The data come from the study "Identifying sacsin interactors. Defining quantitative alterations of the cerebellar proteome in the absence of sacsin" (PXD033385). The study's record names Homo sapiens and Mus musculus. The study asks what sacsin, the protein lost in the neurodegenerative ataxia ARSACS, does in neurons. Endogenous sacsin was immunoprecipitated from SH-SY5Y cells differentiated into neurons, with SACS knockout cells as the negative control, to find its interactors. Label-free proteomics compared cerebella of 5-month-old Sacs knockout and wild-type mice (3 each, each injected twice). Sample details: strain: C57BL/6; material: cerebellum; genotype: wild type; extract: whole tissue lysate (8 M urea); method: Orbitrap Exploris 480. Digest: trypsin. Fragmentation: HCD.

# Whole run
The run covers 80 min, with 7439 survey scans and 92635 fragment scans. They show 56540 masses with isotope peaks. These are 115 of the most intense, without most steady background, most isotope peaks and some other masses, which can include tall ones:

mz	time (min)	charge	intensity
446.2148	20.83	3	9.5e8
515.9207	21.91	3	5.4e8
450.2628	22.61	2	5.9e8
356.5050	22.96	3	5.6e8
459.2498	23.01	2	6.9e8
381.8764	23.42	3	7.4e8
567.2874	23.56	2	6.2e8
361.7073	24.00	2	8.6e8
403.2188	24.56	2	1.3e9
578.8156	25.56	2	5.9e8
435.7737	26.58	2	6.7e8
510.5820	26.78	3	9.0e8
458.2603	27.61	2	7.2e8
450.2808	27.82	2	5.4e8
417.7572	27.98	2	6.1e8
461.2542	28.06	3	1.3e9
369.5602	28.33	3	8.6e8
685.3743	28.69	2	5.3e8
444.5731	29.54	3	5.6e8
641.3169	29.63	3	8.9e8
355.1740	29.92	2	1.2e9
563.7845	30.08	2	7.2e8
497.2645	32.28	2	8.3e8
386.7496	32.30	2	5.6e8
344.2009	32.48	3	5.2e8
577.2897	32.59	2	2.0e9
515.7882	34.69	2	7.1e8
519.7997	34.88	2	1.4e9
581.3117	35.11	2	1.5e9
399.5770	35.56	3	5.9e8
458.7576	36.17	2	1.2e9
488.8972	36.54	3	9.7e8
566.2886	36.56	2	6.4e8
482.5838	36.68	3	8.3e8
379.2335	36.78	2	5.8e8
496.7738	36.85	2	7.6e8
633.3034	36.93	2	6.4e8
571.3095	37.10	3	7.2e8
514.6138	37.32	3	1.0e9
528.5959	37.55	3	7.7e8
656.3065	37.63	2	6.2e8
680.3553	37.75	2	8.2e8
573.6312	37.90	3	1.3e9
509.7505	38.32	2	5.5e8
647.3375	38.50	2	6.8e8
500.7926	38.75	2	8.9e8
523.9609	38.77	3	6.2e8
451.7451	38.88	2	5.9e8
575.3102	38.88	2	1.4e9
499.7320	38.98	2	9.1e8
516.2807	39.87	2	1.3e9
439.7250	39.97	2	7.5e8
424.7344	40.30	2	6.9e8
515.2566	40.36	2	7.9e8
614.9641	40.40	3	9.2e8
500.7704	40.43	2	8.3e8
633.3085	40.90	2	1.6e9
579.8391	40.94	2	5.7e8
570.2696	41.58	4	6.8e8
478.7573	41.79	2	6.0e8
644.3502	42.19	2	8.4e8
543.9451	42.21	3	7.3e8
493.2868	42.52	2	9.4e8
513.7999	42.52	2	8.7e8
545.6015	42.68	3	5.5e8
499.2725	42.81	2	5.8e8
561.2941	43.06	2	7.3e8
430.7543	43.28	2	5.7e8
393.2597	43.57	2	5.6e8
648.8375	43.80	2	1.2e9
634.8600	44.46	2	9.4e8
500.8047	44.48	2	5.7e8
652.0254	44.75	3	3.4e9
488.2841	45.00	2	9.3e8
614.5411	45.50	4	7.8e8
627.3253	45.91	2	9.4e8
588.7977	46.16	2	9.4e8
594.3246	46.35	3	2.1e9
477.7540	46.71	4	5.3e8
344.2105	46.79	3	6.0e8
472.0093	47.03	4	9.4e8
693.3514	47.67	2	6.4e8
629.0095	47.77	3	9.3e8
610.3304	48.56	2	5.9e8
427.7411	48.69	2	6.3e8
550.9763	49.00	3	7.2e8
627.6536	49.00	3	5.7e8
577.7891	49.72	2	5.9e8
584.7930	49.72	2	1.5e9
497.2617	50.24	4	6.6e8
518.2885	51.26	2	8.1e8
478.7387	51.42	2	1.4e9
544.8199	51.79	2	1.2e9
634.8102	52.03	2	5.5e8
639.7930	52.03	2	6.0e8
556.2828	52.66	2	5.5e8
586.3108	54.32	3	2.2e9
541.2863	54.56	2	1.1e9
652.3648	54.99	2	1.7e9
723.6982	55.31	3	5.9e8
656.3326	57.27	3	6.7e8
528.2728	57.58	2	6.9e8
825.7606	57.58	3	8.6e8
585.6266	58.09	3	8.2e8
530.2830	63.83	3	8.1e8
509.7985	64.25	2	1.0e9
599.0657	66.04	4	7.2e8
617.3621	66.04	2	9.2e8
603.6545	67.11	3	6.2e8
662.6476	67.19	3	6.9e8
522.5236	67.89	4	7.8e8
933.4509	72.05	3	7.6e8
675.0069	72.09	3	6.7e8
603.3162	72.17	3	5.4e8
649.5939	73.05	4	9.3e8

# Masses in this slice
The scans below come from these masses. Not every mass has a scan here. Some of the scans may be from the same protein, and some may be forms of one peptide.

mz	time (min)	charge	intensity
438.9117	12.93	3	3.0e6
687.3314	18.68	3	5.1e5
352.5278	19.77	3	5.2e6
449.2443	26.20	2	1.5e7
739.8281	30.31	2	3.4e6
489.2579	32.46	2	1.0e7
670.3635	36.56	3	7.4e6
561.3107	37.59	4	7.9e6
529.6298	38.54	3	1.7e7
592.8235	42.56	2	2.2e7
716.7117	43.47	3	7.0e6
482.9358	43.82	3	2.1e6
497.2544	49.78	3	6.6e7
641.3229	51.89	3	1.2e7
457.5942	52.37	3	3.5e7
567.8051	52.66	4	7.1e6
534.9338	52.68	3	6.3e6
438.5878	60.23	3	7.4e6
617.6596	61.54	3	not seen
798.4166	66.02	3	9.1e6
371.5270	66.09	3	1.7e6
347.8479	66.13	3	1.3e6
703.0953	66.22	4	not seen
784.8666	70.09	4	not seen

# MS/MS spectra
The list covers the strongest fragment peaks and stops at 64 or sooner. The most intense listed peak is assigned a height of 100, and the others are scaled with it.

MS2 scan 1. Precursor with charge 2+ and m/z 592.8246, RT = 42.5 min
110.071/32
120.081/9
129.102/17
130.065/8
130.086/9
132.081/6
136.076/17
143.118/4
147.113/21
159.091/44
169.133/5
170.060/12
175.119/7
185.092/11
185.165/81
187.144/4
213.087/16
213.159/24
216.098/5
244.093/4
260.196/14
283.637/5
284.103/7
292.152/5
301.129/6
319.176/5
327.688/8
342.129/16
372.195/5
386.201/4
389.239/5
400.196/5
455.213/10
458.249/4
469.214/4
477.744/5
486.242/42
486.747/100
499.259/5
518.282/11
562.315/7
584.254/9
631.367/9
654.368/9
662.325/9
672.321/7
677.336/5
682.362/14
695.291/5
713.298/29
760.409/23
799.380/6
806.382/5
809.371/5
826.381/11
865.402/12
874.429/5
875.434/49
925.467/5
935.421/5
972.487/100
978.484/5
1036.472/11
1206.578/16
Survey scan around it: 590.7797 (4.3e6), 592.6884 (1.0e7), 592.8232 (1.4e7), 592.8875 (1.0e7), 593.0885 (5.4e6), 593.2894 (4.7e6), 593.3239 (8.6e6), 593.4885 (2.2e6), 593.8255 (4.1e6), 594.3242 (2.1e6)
Sequence: IVPDEIEEIK [firm, 99%]
From: Gephyrin (Gphn, Q8BUV3)
Assignments:
* 972.49 = y8
* 486.75 = y8(2+)
* 185.17 = a2
* 875.43 = y7
* 713.30 = internal PDEIEE
* 213.16 = b2
* 760.41 = y6
* 147.11 = y1
* 129.10 = y1-H2O
* 213.09 = internal PD
* 342.13 = internal PDE
* 260.20 = y2
* 518.28 = y4
* 185.09 = internal PD-CO
* 455.21 = internal PDEI
* 631.37 = y5
* 584.25 = internal PDEIE
* 130.09 = y1-NH3
* 372.20 = y6-NH3(2+)
* 389.24 = y3
* 477.74 = y8-H2O(2+)
Likely co-fragmented peptide: NTRNPVWNETLQYHGITEEDMQRK (5+), giving b2 216.10, b4 486.24, y4 562.32, y5 677.34, b6 682.36, y6 806.38, y7 935.42, y8 1036.47, y10 1206.58

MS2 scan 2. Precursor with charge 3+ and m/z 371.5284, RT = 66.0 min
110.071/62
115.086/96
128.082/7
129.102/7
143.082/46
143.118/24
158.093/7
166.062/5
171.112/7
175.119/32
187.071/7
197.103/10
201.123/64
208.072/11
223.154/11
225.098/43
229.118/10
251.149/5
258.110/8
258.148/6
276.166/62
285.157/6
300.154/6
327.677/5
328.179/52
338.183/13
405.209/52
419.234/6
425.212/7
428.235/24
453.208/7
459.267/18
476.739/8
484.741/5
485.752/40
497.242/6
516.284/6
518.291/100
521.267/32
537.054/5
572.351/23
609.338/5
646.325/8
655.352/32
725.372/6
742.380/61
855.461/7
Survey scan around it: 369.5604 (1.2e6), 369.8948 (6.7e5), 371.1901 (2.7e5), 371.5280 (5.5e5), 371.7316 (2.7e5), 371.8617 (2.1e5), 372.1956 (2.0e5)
Sequence: AADLSHIETR [firm, 99%]
From: Malate dehydrogenase, mitochondrial (Mdh2, P08249)
Assignments:
* 518.29 = y4
* 115.09 = a2
* 201.12 = internal LS
* 276.17 = y2
* 110.07 = immonium H
* 742.38 = y6
* 405.21 = y3
* 328.18 = y5(2+)
* 143.08 = b2
* 225.10 = internal SH
* 485.75 = y8(2+)
* 655.35 = y5
* 521.27 = y9(2+)
* 175.12 = y1
* 428.24 = y7(2+)
* 338.18 = internal LSH
* 223.15 = internal HI-CO
* 229.12 = internal DL
* 197.10 = internal SH-CO
* 258.11 = b3
* 476.74 = y8-H2O(2+)
* 158.09 = y1-NH3
* 187.07 = internal AD
* 855.46 = y7
* 453.21 = internal DLSH
* 419.23 = y7-H2O(2+)
* 300.15 = internal ADL
* 251.15 = internal HI

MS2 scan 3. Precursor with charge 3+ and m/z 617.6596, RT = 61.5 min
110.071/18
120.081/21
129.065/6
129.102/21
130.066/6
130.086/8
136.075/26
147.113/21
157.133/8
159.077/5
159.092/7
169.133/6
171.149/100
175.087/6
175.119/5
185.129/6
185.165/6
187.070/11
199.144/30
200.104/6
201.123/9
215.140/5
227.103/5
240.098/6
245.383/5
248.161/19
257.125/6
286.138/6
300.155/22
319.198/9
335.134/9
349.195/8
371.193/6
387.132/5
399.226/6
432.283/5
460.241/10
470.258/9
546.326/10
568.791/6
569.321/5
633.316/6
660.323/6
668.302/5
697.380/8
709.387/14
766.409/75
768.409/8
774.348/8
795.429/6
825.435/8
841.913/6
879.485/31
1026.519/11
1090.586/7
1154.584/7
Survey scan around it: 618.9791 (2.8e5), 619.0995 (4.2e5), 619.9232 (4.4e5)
Sequence: VVGELAQQM[Oxidation]IGYNLATK [firm, 99%]
From: Succinate--CoA ligase [GDP-forming] subunit beta, mitochondrial (Suclg2, Q9Z2I8)
Assignments:
* 171.15 = a2
* 766.41 = y7
* 879.49 = y8
* 199.14 = b2
* 136.08 = immonium Y
* 300.16 = internal GEL
* 129.10 = y1-H2O
* 147.11 = y1
* 248.16 = y2
* 709.39 = y6
* 187.07 = internal GE
* 1026.52 = y9
* 546.33 = y5
* 319.20 = y3
* 335.13 = internal GYN
* 130.09 = y1-NH3
* 825.44 = b8
* 697.38 = b7
* 157.13 = internal LA-CO
* 1090.59 = y10-CH4SO
* 1154.58 = y10
* 371.19 = internal GELA
* 200.10 = internal AQ
* 257.13 = internal QQ
* 633.32 = y11-NH3(2+)
* 185.13 = internal LA
* 399.23 = internal VGEL
* 568.79 = y10-H2O(2+)
* 286.14 = internal VGE
* 432.28 = y4
* 569.32 = b6
* 159.08 = internal GE-CO

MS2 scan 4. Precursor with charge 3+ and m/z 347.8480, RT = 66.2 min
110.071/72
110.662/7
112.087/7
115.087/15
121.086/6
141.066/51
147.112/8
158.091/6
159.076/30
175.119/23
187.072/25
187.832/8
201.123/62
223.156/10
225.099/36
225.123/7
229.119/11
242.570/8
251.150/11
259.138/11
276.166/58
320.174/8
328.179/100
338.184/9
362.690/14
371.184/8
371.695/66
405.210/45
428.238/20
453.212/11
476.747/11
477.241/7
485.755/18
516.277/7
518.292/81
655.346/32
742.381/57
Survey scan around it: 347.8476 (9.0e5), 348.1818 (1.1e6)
Relative to scan 2, this peptide measures about 71.04 Da lighter. The peaks in common include that scan's y2, y3, y4, y5, y5(2+), y6, y7(2+) and y8(2+). Shifted by that mass: that scan's b3 to 187.07 (b2 here).
Sequence: ADLSHIETR [firm, 99%]
From: Malate dehydrogenase, mitochondrial (Mdh2, P08249)
Assignments:
* 328.18 = y5(2+)
* 518.29 = y4
* 110.07 = immonium H
* 371.70 = y6(2+)
* 201.12 = internal LS
* 276.17 = y2
* 742.38 = y6
* 405.21 = y3
* 225.10 = internal SH
* 655.35 = y5
* 159.08 = a2
* 187.07 = b2
* 175.12 = y1
* 428.24 = y7(2+)
* 485.76 = y8(2+)
* 362.69 = y6-H2O(2+)
* 476.75 = y8-H2O(2+)
* 251.15 = internal HI
* 229.12 = internal DL
* 259.14 = y2-NH3
* 223.16 = internal HI-CO
* 338.18 = internal LSH
* 320.17 = internal LSH-H2O
* 477.24 = y8-NH3(2+)
* 112.09 = immonium R-NH3
* 158.09 = y1-NH3

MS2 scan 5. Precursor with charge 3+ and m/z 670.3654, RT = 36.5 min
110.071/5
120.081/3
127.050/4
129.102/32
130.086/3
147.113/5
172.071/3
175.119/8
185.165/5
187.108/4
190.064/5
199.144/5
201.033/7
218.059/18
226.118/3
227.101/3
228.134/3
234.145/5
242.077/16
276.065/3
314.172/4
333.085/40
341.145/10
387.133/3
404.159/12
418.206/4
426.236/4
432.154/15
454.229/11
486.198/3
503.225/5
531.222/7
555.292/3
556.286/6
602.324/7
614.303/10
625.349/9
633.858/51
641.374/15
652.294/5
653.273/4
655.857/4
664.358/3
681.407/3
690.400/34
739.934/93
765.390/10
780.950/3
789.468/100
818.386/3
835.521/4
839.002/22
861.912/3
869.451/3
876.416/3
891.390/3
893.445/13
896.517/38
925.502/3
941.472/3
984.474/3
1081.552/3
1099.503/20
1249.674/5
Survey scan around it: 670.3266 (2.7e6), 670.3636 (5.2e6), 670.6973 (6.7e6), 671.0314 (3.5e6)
Sequence: GC[Carbamidomethyl]DVVVIPAGVPRKPGMTR [good, 90%]
From: Malate dehydrogenase, mitochondrial (Mdh2, P08249)
Assignments:
* 789.47 = y15(2+)
* 739.93 = y14(2+)
* 633.86 = y12(2+)
* 333.09 = b3
* 896.52 = y17(2+)
* 690.40 = y13(2+)
* 839.00 = y16(2+)
* 218.06 = b2
* 432.15 = b4
* 893.45 = b9-H2O
* 404.16 = a4
* 625.35 = y12-NH3(2+)
* 175.12 = y1
* 531.22 = b5
* 190.06 = a2
* 503.23 = a5
* 1249.67 = y12-NH3
* 199.14 = internal VV
* 314.17 = internal DVV
* 276.07 = internal C[Carbamidomethyl]D
* 925.50 = y8-NH3
* 664.36 = prec-H2O(3+)
* 780.95 = y15-NH3(2+)
* 226.12 = internal PAG
* 228.13 = internal AGV

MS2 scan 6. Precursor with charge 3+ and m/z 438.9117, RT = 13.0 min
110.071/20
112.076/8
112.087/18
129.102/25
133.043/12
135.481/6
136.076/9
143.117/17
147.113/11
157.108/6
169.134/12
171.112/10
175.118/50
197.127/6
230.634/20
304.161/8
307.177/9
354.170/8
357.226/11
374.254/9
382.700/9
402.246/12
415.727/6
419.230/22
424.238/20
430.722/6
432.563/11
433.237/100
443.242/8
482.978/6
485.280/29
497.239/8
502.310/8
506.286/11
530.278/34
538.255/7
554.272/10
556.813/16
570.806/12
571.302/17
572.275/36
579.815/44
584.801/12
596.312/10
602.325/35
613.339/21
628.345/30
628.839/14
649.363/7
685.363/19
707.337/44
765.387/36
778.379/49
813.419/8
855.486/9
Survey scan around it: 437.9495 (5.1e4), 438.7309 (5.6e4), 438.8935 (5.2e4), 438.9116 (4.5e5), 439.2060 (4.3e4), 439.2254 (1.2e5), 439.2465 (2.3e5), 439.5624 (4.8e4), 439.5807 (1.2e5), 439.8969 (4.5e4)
Sequence: RVTQQLERER [firm, 99%]
From: Charged multivesicular body protein 6 (Chmp6, P0C0A3)
Assignments:
* 433.24 = prec-NH3(3+)
* 175.12 = y1
* 579.82 = y9(2+)
* 572.28 = y4-NH3
* 530.28 = y8(2+)
* 485.28 = b4
* 419.23 = b7-H2O(2+)
* 613.34 = b5
* 230.63 = y3(2+)
* 685.36 = y5-NH3
* 112.09 = immonium R-NH3
* 570.81 = b9(2+)
* 357.23 = b3
* 506.29 = b8(2+)
* 596.31 = b5-NH3
* 307.18 = b5(2+)
* 443.24 = y3-NH3
* 304.16 = y2
* 813.42 = y6-NH3
* 415.73 = y6(2+)
* 157.11 = y1-H2O

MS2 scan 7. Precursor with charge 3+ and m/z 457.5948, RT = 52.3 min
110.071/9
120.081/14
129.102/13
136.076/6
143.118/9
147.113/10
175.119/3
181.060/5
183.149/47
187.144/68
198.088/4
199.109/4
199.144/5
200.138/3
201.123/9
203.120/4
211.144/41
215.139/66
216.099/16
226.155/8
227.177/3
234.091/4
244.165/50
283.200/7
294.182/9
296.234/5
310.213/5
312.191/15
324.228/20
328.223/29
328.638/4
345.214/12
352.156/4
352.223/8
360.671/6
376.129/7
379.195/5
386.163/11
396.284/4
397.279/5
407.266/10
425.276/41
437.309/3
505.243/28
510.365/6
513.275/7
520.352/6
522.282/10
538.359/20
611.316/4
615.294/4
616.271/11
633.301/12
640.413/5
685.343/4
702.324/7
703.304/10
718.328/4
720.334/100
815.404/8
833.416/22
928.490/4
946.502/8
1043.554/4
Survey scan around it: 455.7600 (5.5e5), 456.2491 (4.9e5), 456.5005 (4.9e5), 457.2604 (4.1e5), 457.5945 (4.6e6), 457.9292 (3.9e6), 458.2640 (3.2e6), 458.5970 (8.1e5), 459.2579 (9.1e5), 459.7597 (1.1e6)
Sequence: TIIPLISQC[Carbamidomethyl]TPK [firm, 99%]
From: Malate dehydrogenase, mitochondrial (Mdh2, P08249)
Assignments:
* 720.33 = y6
* 187.14 = a2
* 215.14 = b2
* 244.17 = y2
* 183.15 = internal IP-CO
* 425.28 = b4
* 211.14 = internal IP
* 328.22 = b3
* 505.24 = y4
* 833.42 = y7
* 538.36 = b5
* 324.23 = internal IIP
* 216.10 = internal SQ
* 129.10 = y1-H2O
* 633.30 = y5
* 345.21 = y3
* 616.27 = y5-NH3
* 407.27 = b4-H2O
* 703.30 = y6-NH3
* 522.28 = y9(2+)
* 147.11 = y1
* 201.12 = internal IS
* 946.50 = y8
* 226.16 = y2-H2O
* 815.40 = y7-H2O
* 376.13 = internal SQC[Carbamidomethyl]
* 702.32 = y6-H2O
* 513.28 = y9-H2O(2+)
* 510.37 = a5
* 520.35 = b5-H2O
* 360.67 = y6(2+)
* 310.21 = b3-H2O
* 397.28 = a4
* 928.49 = y8-H2O
* 199.11 = internal TP
* 352.16 = y6-NH3(2+)
* 1043.55 = y9
* 198.09 = internal SQ-H2O
* 615.29 = y5-H2O
* 227.18 = internal II
* 437.31 = internal IIPL

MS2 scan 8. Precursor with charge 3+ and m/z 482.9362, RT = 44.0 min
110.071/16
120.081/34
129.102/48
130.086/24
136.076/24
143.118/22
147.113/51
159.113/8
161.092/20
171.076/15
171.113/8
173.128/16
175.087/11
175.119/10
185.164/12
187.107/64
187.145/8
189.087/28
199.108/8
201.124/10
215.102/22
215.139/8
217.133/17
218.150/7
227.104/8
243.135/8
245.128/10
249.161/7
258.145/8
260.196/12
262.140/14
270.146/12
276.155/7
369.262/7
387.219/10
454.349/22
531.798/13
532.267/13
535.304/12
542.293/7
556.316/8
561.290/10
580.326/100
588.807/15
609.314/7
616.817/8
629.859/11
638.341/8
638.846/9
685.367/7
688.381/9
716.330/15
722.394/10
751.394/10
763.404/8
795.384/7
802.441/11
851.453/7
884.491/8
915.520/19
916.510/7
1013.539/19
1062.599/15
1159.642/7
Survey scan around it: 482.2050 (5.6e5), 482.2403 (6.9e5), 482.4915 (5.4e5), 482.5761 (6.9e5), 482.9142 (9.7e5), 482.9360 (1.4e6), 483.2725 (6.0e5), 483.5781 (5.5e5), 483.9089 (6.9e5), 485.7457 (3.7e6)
Sequence: TSVPFLGREALEK [firm, 99%]
From: Sarcosine dehydrogenase, mitochondrial (Sardh, Q99LB7)
Assignments:
* 580.33 = y10(2+)
* 147.11 = y1
* 129.10 = y1-H2O
* 120.08 = immonium F
* 189.09 = b2
* 130.09 = y1-NH3
* 161.09 = a2
* 915.52 = y8
* 1062.60 = y9
* 171.08 = b2-H2O
* 531.80 = y9(2+)
* 270.15 = b3-H2O
* 629.86 = y11(2+)
* 802.44 = y7
* 387.22 = y10(3+)
* 258.15 = y2-H2O
* 1159.64 = y10
* 276.16 = y2

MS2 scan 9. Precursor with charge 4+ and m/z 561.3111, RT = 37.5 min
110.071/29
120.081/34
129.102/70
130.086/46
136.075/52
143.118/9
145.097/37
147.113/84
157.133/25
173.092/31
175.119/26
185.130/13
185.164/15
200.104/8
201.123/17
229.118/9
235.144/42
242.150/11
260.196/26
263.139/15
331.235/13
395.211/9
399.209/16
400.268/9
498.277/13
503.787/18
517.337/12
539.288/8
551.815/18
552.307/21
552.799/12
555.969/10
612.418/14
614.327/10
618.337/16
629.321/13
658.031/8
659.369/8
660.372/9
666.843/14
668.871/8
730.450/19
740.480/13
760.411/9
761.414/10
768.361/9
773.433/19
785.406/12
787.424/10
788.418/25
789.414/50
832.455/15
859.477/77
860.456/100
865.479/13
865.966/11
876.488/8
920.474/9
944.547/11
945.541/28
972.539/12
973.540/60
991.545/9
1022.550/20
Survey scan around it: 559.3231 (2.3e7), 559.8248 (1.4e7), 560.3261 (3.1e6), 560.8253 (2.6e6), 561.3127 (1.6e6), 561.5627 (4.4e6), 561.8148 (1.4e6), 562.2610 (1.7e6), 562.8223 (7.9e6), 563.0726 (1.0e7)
Sequence: TAVIQGIHTDHDTLQLVPRK [good, 90%]
From: Complex III assembly factor LYRM7 (Lyrm7, Q9DA03)
Assignments:
* 147.11 = y1
* 129.10 = y1-H2O
* 130.09 = y1-NH3
* 145.10 = a2
* 173.09 = b2
* 110.07 = immonium H
* 552.31 = b6-H2O
* 612.42 = y5
* 865.48 = y15(2+)
* 740.48 = y6
* 400.27 = y3

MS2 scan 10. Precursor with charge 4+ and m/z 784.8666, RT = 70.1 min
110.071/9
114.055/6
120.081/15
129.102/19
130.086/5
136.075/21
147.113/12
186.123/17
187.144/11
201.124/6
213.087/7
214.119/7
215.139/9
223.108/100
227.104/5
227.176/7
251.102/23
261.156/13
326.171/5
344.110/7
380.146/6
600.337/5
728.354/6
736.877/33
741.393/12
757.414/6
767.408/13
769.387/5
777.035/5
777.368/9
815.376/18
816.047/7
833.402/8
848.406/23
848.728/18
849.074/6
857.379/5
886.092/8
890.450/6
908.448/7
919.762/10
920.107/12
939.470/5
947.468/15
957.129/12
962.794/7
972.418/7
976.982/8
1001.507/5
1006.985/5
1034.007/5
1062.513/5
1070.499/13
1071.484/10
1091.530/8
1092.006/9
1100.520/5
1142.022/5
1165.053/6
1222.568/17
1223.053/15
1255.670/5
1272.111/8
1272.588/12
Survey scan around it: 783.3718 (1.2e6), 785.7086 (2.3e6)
Sequence: SYETLVDFDNHLDDIRSDWTNPEINK [firm, 99%]
From: ER membrane protein complex subunit 8 (Emc8, O70378)
Assignments:
* 223.11 = a2
* 736.88 = y12(2+)
* 848.41 = y21(3+)
* 251.10 = b2
* 136.08 = immonium Y
* 129.10 = y1-H2O
* 815.38 = y20(3+)
* 1222.57 = y20(2+)
* 120.08 = immonium F
* 261.16 = y2
* 147.11 = y1
* 187.14 = internal TL-CO
* 919.76 = y23(3+)
* 110.07 = immonium H
* 215.14 = internal TL
* 777.37 = y19(3+) isotope
* 886.09 = y22(3+)
* 1272.11 = y21(2+)
* 1091.53 = y18(2+)
* 976.98 = y16(2+)
* 908.45 = y15(2+)
* 962.79 = y24(3+)
* 380.15 = b3
* 728.35 = y12-NH3(2+)
* 1165.05 = y19(2+)
* 130.09 = y1-NH3
* 600.34 = y5
* 777.04 = y19(3+)
* 227.10 = internal PE
* 1001.51 = y8
* 1034.01 = y17(2+)

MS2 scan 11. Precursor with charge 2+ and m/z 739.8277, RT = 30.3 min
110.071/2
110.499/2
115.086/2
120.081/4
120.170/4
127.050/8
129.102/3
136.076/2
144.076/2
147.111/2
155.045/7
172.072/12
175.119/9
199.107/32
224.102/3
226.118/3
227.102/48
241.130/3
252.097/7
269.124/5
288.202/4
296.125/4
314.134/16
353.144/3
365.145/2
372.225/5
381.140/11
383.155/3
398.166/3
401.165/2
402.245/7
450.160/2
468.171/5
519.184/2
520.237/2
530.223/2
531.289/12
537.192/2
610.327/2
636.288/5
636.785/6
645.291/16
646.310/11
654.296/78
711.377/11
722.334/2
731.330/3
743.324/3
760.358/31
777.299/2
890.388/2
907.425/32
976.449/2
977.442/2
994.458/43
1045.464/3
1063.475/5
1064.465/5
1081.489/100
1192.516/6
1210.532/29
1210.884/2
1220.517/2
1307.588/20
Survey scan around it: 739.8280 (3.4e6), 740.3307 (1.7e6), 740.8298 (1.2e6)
Sequence: GNPESSFNDENLR [firm, 99%]
From: Cytochrome P450 (Cyp2d22, Q9JKY7) (or a close relative)
Assignments:
* 1081.49 = y9
* 654.30 = y11(2+)
* 227.10 = internal PE
* 994.46 = y8
* 199.11 = internal PE-CO
* 907.43 = y7
* 760.36 = y6
* 1210.53 = y10
* 1307.59 = y11
* 645.29 = y11-H2O(2+)
* 314.13 = internal PES
* 172.07 = b2
* 531.29 = y4
* 646.31 = y5
* 381.14 = b4-NH3
* 175.12 = y1
* 252.10 = b3-NH3
* 402.25 = y3
* 155.05 = b2-NH3
* 1192.52 = y10-H2O
* 468.17 = b5-NH3
* 1063.48 = y9-H2O
* 1064.47 = y9-NH3
* 269.12 = b3
* 120.08 = immonium F
* 296.13 = internal PES-H2O
* 288.20 = y2
* 241.13 = a3
* 398.17 = b4
* 743.32 = y6-NH3
* 401.17 = internal PESS
* 144.08 = a2
* 976.45 = y8-H2O

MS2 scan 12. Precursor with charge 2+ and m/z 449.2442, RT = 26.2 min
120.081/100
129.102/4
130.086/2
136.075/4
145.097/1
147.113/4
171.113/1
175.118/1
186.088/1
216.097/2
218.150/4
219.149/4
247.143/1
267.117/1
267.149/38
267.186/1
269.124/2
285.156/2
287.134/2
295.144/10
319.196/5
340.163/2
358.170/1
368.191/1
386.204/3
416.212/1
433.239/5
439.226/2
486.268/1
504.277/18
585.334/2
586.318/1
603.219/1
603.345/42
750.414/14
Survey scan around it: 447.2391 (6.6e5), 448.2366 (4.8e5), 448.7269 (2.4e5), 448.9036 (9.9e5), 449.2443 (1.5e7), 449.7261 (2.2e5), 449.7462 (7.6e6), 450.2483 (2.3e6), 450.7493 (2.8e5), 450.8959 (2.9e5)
Sequence: FFVANTAK [firm, 99%]
From: Succinate--CoA ligase [GDP-forming] subunit beta, mitochondrial (Suclg2, Q9Z2I8)
Assignments:
* 120.08 = immonium F
* 603.35 = y6
* 267.15 = a2
* 504.28 = y5
* 750.41 = y7
* 295.14 = b2
* 433.24 = y4
* 319.20 = y3
* 129.10 = y1-H2O
* 218.15 = y2
* 219.15 = internal FV-CO
* 147.11 = y1
* 386.20 = internal VANT
* 287.13 = internal ANT
* 216.10 = internal NT
* 585.33 = y6-H2O
* 269.12 = internal ANT-H2O
* 130.09 = y1-NH3
* 285.16 = internal VAN
* 358.17 = internal ANTA
* 247.14 = internal FV
* 486.27 = y5-H2O
* 586.32 = y6-NH3
* 171.11 = internal VA
* 416.21 = y4-NH3
* 186.09 = internal AN

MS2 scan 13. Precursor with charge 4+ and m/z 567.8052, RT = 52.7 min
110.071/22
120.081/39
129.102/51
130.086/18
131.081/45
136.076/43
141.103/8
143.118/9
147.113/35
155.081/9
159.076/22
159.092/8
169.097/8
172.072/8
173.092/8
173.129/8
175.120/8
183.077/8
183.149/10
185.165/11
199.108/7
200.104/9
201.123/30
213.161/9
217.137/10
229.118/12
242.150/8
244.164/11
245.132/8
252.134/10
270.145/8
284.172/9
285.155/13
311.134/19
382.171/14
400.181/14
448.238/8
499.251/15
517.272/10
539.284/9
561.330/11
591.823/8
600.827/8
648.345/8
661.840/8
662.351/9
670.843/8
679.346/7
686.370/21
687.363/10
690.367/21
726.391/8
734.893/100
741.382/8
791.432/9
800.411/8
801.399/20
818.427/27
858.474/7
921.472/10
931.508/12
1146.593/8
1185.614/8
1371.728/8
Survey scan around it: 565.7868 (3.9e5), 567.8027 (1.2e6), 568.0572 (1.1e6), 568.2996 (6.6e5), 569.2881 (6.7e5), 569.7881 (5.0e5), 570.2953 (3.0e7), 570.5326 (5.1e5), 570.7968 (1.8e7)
Sequence: SANGLLMLPPKTEQYVELHK [good, 90%]
From: Gephyrin (Gphn, Q8BUV3)
Assignments:
* 734.89 = y12(2+)
* 129.10 = y1-H2O
* 131.08 = a2
* 136.08 = immonium Y
* 147.11 = y1
* 159.08 = b2
* 110.07 = immonium H
* 686.37 = y11(2+)
* 130.09 = y1-NH3
* 285.16 = internal NGL
* 284.17 = y2
* 539.28 = b6-NH3
* 791.43 = y13(2+)
* 1371.73 = y11
Likely co-fragmented peptide: EAQAVPATLQELEATK (3+), giving b4 400.18, y4 448.24, b5 499.25, y6 690.37, y7 818.43, y8 931.51

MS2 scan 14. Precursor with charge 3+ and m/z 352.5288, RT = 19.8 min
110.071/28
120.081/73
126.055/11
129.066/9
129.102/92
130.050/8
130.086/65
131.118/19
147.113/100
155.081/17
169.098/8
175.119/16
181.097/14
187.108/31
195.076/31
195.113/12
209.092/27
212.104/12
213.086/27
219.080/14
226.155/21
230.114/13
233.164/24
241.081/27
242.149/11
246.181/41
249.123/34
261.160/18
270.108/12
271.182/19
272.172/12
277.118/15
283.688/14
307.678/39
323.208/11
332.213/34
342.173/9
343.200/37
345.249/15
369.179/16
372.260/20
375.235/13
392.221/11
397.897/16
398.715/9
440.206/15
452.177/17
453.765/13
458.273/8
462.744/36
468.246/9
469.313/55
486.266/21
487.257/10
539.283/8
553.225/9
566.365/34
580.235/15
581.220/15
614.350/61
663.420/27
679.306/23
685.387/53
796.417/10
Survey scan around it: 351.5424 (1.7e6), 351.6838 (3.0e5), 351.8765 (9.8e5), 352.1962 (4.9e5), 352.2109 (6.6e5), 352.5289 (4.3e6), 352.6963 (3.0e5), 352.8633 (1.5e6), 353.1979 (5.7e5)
Sequence: IQEAGT[Dehydrated]EVVK [fair, 65%]; alternatively IQEAGTE[Dehydrated]VVK [speculative, 25%]
Localization is not certain.
From: Malate dehydrogenase, mitochondrial (Mdh2, P08249)
Assignments (top candidate):
* 147.11 = y1
* 129.10 = y1-H2O
* 130.09 = y1-NH3
* 614.35 = y6
* 685.39 = y7
* 246.18 = y2
* 307.68 = y6(2+)
* 343.20 = y7(2+)
* 462.74 = y9-H2O(2+)
* 369.18 = internal GT[Dehydrated]EV
* 345.25 = y3
* 270.11 = internal GT[Dehydrated]E
* 212.10 = internal AGT[Dehydrated]
* 242.15 = b2
* 796.42 = y8-H2O
* 398.72 = y8-H2O(2+)

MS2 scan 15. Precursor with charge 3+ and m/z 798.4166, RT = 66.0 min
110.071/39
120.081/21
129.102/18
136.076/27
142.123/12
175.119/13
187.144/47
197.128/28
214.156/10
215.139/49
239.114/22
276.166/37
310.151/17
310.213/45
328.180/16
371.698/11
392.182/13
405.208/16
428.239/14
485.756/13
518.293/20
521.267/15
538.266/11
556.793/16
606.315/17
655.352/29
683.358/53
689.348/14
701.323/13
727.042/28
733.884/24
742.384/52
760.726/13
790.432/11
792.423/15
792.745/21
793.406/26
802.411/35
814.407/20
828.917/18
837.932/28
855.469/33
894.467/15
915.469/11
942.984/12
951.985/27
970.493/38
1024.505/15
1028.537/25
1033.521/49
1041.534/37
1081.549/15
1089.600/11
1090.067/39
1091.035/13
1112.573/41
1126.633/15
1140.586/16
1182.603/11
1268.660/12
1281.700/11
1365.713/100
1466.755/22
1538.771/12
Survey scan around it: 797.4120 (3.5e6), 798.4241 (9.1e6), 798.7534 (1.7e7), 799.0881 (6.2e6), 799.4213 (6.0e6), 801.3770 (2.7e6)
Against scan 2, this peptide measures about 1280.66 Da heavier. Recurring here: that scan's y4, y5, y5(2+), y6, y7, y7(2+), y8(2+) and y9(2+). Shifted by that mass: scan 2's b3 to 1538.77 (b15 here).
Sequence: LTLYDIAHTPGVAADLSHIETR [firm, 99%]
From: Malate dehydrogenase, mitochondrial (Mdh2, P08249)
Assignments:
* 1365.71 = y13
* 683.36 = y13(2+)
* 742.38 = y6
* 215.14 = b2
* 1033.52 = y19(2+)
* 187.14 = a2
* 310.21 = b3-H2O
* 1112.57 = y10
* 1090.07 = y20(2+)
* 110.07 = immonium H
* 970.49 = y8
* 1041.53 = y9
* 276.17 = y2
* 802.41 = y15(2+)
* 855.47 = y7
* 655.35 = y5
* 727.04 = y20(3+)
* 197.13 = b2-H2O
* 837.93 = y16(2+)
* 951.99 = y18(2+)
* 136.08 = immonium Y
* 793.41 = y15-H2O(2+)
* 1028.54 = b9
* 733.88 = y14(2+)
* 239.11 = internal HT
* 1466.76 = y14
* 792.75 = prec-NH3(3+)
* 518.29 = y4
* 828.92 = y16-H2O(2+)
* 606.32 = b5
* 310.15 = internal AHT
* 556.79 = y10(2+)
* 328.18 = y5(2+)
* 1140.59 = y21(2+)
* 405.21 = y3
* 1081.55 = y20-NH3(2+)
* 1024.51 = y9-NH3
* 792.42 = prec-H2O(3+)
* 894.47 = y17(2+)
* 521.27 = y9(2+)
* 428.24 = y7(2+)
* 689.35 = y19(3+)
* 392.18 = internal LYD
* 760.73 = y21(3+)
* 175.12 = y1
* 485.76 = y8(2+)
* 1268.66 = y12
* 942.98 = y18-H2O(2+)
* 1538.77 = b15
* 1182.60 = b11
* 1281.70 = b12
* 371.70 = y6(2+)
* 790.43 = b7

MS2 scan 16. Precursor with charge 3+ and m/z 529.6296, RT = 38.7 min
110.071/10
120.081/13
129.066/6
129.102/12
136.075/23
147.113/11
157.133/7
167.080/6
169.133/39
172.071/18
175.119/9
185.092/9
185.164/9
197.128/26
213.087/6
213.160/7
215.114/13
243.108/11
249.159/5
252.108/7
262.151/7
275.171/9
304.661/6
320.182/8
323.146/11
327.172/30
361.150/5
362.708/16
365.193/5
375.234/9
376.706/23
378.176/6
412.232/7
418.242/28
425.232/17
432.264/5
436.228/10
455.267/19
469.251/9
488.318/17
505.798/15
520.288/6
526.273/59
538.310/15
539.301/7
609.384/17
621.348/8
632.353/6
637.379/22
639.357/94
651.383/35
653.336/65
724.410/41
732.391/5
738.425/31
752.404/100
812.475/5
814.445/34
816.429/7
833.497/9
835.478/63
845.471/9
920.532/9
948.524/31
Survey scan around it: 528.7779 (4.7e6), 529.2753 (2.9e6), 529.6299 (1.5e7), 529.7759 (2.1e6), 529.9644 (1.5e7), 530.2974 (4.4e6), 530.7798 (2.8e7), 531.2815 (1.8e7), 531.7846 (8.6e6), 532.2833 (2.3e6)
Sequence: DPARVNVPVIGGHAGK [firm, 99%]
From: Malate dehydrogenase, mitochondrial (Mdh2, P08249)
Assignments:
* 752.40 = b7
* 639.36 = y7
* 653.34 = b6
* 835.48 = y9
* 526.27 = y6
* 724.41 = a7
* 169.13 = internal VP-CO
* 738.43 = y8
* 948.52 = b9
* 327.17 = b6(2+)
* 418.24 = y9(2+)
* 197.13 = internal VP
* 376.71 = b7(2+)
* 637.38 = internal PARVNV
* 425.23 = b8(2+)
* 538.31 = internal PARVN
* 129.10 = y1-H2O
* 323.15 = internal GGHA
* 147.11 = y1
* 110.07 = immonium H
* 275.17 = y3
* 185.16 = internal VI-CO
* 469.25 = y5
* 185.09 = a2
* 920.53 = a9
* 320.18 = y7(2+)
* 252.11 = internal GGH
* 213.16 = internal VI
* 412.23 = y4
* 129.07 = internal AG
* 213.09 = b2
* 365.19 = internal IGGH

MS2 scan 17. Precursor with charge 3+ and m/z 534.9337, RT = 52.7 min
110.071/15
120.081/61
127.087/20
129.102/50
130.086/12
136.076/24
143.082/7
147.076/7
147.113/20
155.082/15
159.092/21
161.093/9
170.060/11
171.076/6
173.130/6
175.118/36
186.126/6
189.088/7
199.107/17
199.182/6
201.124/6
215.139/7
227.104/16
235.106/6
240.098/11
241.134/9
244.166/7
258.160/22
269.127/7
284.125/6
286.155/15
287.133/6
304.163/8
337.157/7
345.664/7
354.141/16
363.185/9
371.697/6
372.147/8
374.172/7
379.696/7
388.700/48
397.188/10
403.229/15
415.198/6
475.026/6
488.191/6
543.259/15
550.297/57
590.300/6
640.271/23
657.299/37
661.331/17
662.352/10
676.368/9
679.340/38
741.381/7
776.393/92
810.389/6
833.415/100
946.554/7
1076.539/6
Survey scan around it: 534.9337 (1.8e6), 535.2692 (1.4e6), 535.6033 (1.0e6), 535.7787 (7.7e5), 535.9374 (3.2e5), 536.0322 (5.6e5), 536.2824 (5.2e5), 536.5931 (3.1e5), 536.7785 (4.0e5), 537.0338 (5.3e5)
Sequence: WVEQNLGPEFVER [firm, 99%]
From: 5'(3')-deoxyribonucleotidase, cytosolic type (Nt5c, Q9JM14)
Assignments:
* 833.42 = y7
* 776.39 = y6
* 120.08 = immonium F
* 550.30 = y4
* 388.70 = y6(2+)
* 679.34 = y5
* 657.30 = b5
* 175.12 = y1
* 640.27 = b5-NH3
* 258.16 = a2
* 159.09 = immonium W
* 127.09 = internal GP-CO
* 199.11 = internal PE-CO
* 661.33 = y5-H2O
* 227.10 = internal PE
* 155.08 = internal GP
* 543.26 = b4
* 286.16 = b2
* 403.23 = y3
* 397.19 = b3-H2O
* 304.16 = y2
* 374.17 = internal PEF
* 379.70 = y6-H2O(2+)
* 415.20 = b3
* 287.13 = y2-NH3
* 284.13 = internal GPE

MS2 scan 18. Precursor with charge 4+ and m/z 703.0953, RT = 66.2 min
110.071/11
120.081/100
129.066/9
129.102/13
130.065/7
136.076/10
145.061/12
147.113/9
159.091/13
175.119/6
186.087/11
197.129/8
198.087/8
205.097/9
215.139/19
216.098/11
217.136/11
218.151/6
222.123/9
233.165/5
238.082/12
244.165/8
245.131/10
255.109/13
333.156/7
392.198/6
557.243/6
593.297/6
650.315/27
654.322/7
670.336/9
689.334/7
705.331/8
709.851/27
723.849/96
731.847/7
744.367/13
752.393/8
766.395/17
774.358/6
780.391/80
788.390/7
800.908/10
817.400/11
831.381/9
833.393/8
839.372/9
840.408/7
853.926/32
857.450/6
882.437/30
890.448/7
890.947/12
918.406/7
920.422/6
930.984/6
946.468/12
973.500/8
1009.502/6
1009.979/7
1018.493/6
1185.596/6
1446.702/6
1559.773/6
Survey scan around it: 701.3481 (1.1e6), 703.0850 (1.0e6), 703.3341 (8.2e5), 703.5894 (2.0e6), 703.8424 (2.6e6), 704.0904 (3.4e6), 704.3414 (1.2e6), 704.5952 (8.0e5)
Sequence: SGPFGQ[Ammonia-loss]LFRPDNFIFGQTGAGNNWAK [speculative, 35%]
From: Tubulin beta-6 chain (Tubb6, Q922F4), if the peptide is right
Assignments:
* 120.08 = immonium F
* 723.85 = b13(2+)
* 780.39 = b14(2+)
* 853.93 = b15(2+)
* 882.44 = b16(2+)
* 650.32 = b12(2+)
* 129.10 = y1-H2O
* 159.09 = immonium W
* 145.06 = b2
* 946.47 = b17(2+)
* 186.09 = internal GQ
* 817.40 = b8
* 217.14 = internal PF-CO
* 245.13 = internal PF
* 147.11 = y1
* 129.07 = internal GA
* 205.10 = internal FG
* 670.34 = b7
* 973.50 = b9
* 689.33 = y6
* 333.16 = internal FGQ
* 218.15 = y2
* 557.24 = b6
* 1559.77 = b14
* 1446.70 = b13
* 593.30 = b11(2+)
* 1185.60 = b11

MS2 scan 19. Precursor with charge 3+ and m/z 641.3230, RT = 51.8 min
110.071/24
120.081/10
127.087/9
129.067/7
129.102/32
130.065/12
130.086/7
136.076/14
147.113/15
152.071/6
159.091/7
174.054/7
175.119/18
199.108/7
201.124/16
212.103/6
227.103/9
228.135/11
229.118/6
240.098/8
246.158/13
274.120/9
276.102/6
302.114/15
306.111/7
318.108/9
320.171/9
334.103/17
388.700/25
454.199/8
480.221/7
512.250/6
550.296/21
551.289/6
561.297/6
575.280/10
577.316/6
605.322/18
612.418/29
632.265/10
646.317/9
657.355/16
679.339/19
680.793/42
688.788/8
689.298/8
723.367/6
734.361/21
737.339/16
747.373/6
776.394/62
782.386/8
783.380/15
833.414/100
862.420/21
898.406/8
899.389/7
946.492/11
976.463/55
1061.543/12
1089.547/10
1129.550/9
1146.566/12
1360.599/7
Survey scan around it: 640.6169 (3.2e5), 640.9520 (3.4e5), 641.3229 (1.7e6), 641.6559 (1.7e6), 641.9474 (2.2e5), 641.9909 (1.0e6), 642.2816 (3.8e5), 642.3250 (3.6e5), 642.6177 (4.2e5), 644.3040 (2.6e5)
Relative to scan 17, the neutral mass is about 319.17 Da heavier. Recurring here: that scan's y1, y4, y5, y6, y6(2+) and y7. Moved by the same mass: that scan's b2 to 605.32 (b4 here), b3 to 734.36 (b5 here), b4 to 862.42 (b6 here), b5 to 976.46 (b7 here).
Sequence: YRWVEQNLGPEFVER [firm, 99%]
From: 5'(3')-deoxyribonucleotidase, cytosolic type (Nt5c, Q9JM14)
Assignments:
* 833.41 = y7
* 776.39 = y6
* 976.46 = b7
* 388.70 = y6(2+)
* 550.30 = y4
* 734.36 = b5
* 862.42 = b6
* 679.34 = y5
* 605.32 = b4
* 175.12 = y1
* 201.12 = internal VE-CO
* 136.08 = immonium Y
* 1146.57 = b9
* 946.49 = y8
* 228.14 = internal NL
* 120.08 = immonium F
* 1089.55 = b8
* 227.10 = internal PE
* 320.17 = b2
* 1129.55 = b9-NH3
* 159.09 = immonium W
* 480.22 = b7-NH3(2+)
* 199.11 = internal PE-CO
* 229.12 = internal VE

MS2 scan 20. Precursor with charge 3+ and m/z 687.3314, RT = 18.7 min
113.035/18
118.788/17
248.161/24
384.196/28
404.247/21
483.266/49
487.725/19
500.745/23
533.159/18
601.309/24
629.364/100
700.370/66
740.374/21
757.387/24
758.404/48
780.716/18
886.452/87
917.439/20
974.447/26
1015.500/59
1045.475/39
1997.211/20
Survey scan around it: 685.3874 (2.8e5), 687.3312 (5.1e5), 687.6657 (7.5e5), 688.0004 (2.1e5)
Sequence: TRQNTVGC[Carbamidomethyl]GAEGAEPQGVTK [firm, 99%]
From: Fructosamine-3-kinase (Fn3k, Q9ER35)
Assignments:
* 629.36 = y6
* 886.45 = y9
* 700.37 = b6
* 1015.50 = y10
* 758.40 = y7
* 1045.48 = b10
* 974.45 = b9
* 601.31 = b5
* 248.16 = y2
* 757.39 = b7
* 404.25 = y4
* 740.37 = b7-NH3
* 917.44 = b8
* 487.73 = b9(2+)

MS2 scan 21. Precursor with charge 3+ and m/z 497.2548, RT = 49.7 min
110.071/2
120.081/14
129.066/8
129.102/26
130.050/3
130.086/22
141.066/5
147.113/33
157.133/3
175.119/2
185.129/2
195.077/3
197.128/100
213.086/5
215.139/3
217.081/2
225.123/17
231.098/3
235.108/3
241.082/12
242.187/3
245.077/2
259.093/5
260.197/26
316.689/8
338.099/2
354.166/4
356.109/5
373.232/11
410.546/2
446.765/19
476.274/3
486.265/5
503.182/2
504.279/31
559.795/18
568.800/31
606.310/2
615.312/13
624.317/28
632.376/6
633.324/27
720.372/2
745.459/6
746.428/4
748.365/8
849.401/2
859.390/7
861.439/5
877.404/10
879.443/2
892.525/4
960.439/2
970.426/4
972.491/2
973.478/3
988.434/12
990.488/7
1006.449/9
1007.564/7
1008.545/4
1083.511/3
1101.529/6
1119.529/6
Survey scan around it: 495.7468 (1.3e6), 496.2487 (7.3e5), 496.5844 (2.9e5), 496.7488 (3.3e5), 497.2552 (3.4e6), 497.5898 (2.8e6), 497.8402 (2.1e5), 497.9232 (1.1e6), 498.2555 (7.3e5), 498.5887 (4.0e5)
Sequence: none found

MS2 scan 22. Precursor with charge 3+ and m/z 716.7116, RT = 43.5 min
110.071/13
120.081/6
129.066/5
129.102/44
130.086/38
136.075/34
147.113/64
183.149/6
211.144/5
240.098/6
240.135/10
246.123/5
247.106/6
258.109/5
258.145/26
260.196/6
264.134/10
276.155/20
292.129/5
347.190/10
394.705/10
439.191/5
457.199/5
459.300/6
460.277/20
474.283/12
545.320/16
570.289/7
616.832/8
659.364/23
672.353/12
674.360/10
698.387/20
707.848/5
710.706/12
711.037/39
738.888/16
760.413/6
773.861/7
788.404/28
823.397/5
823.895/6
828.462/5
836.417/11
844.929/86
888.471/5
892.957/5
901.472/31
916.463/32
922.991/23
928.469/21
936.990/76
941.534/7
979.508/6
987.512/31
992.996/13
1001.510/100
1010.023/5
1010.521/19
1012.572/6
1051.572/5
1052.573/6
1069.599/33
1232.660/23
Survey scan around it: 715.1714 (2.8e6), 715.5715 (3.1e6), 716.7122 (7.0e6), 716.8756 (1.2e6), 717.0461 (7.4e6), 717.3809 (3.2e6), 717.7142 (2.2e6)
Sequence: RGFLANEQYGALRPDLAEK [firm, 99%]
From: 5'(3')-deoxyribonucleotidase, cytosolic type (Nt5c, Q9JM14)
Assignments:
* 1001.51 = b18(2+)
* 844.93 = b15(2+)
* 936.99 = b17(2+)
* 147.11 = y1
* 129.10 = y1-H2O
* 711.04 = prec-NH3(3+)
* 130.09 = y1-NH3
* 136.08 = immonium Y
* 1069.60 = y10
* 916.46 = b8
* 901.47 = b16(2+)
* 987.51 = y18-H2O(2+)
* 788.40 = b7
* 258.15 = y2-H2O
* 659.36 = b6
* 1232.66 = y11
* 928.47 = b17-NH3(2+)
* 276.16 = y2
* 460.28 = y4
* 738.89 = b13(2+)
* 545.32 = b5
* 993.00 = b18-NH3(2+)
* 474.28 = b4
* 710.71 = prec-H2O(3+)
* 672.35 = y6
* 836.42 = b15-NH3(2+)
* 394.71 = b7(2+)
* 264.13 = internal QY-CO
* 347.19 = y3
* 616.83 = y11(2+)
* 941.53 = y8
* 120.08 = immonium F
* 240.10 = internal EQ-H2O
* 760.41 = a7
* 1052.57 = y10-NH3
* 1012.57 = y9
* 258.11 = internal EQ
* 888.47 = a8
* 892.96 = b16-NH3(2+)
* 129.07 = internal GA
* 828.46 = y7
* 292.13 = internal QY

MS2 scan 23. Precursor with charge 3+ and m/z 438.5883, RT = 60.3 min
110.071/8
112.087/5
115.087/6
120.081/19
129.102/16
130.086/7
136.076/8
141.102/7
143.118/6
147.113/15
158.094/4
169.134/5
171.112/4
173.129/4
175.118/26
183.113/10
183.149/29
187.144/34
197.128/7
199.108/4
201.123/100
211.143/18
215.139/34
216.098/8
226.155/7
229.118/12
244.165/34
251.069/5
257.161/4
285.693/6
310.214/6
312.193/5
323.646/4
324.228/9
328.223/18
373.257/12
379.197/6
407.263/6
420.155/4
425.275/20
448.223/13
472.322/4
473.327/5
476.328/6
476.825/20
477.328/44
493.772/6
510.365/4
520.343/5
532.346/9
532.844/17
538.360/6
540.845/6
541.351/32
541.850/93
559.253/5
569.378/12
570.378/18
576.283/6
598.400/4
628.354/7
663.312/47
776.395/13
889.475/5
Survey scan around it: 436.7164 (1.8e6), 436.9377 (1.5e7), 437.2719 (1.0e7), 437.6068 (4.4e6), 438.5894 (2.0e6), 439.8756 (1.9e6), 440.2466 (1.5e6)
Compared with scan 7, the neutral mass is about 57.02 Da lighter. Shared peaks include scan 7's b2, b3, b4, b5, y1 and y2. Shifted by that mass: scan 7's y4 to 448.22, y5 to 576.28, y6 to 663.31, y7 to 776.40, y8 to 889.48.
Sequence: TIIPLISQCTPK [firm, 99%]
From: Malate dehydrogenase, mitochondrial (Mdh2, P08249)
Assignments:
* 663.31 = y6
* 244.17 = y2
* 215.14 = b2
* 187.14 = a2
* 425.28 = b4
* 328.22 = b3
* 129.10 = y1-H2O
* 147.11 = y1
* 448.22 = y4
* 776.40 = y7
* 324.23 = internal IIP
* 216.10 = y4-NH3(2+)
* 226.16 = y2-H2O
* 130.09 = y1-NH3
* 197.13 = b2-H2O
* 493.77 = y9(2+)
* 407.26 = b4-H2O
* 310.21 = b3-H2O
* 576.28 = y5
* 538.36 = b5
* 889.48 = y8
* 520.34 = b5-H2O
* 559.25 = y5-NH3
* 510.37 = a5
* 420.16 = internal SQCT
* 323.65 = y6-NH3(2+)

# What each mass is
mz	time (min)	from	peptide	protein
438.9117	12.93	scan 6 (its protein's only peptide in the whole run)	RVTQQLERER	Chmp6 (rests on one peptide)
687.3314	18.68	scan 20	TRQNTVGC[Carbamidomethyl]GAEGAEPQGVTK	Fn3k
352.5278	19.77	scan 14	IQEAGT[Dehydrated]EVVK (site uncertain)	Mdh2
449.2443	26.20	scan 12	FFVANTAK	Suclg2
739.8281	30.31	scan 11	GNPESSFNDENLR	Cyp2d22 (or a close relative)
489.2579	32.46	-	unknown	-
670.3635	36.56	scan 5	GC[Carbamidomethyl]DVVVIPAGVPRKPGMTR	Mdh2
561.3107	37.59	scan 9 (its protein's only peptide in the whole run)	TAVIQGIHTDHDTLQLVPRK	Lyrm7 (rests on one peptide)
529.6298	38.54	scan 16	DPARVNVPVIGGHAGK	Mdh2
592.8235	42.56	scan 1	IVPDEIEEIK	Gphn
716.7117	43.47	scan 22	RGFLANEQYGALRPDLAEK	Nt5c
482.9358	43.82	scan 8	TSVPFLGREALEK	Sardh
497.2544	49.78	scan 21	unknown	-
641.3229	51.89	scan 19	YRWVEQNLGPEFVER	Nt5c
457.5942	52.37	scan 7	TIIPLISQC[Carbamidomethyl]TPK	Mdh2
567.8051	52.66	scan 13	SANGLLMLPPKTEQYVELHK	Gphn
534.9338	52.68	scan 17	WVEQNLGPEFVER	Nt5c
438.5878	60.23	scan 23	TIIPLISQCTPK	Mdh2
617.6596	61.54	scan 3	VVGELAQQM[Oxidation]IGYNLATK	Suclg2
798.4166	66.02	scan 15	LTLYDIAHTPGVAADLSHIETR	Mdh2
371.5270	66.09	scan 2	AADLSHIETR	Mdh2
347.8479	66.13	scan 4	ADLSHIETR	Mdh2
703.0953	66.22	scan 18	SGPFGQ[Ammonia-loss]LFRPDNFIFGQTGAGNNWAK (only a guess)	Tubb6, if the peptide is right
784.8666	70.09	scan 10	SYETLVDFDNHLDDIRSDWTNPEINK	Emc8

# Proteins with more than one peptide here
- Scans 1 and 13: 2 peptides of Gephyrin (Gphn, Q8BUV3). These scans cover residues 58-67 and 738-757 of its 769 residues.
- Scans 2, 4, 5, 7, 14, 15, 16 and 23: 7 peptides of Malate dehydrogenase, mitochondrial (Mdh2, P08249). These scans cover residues 53-74, 92-110, 188-215 and 230-239 of its 338 residues.
- Scans 3 and 12: 2 peptides of Succinate--CoA ligase [GDP-forming] subunit beta, mitochondrial (Suclg2, Q9Z2I8). These scans cover residues 60-67 and 113-129 of its 433 residues.
- Scans 17, 19 and 22: 3 peptides of 5'(3')-deoxyribonucleotidase, cytosolic type (Nt5c, Q9JM14). These scans cover residues 44-62 and 115-129 of its 200 residues.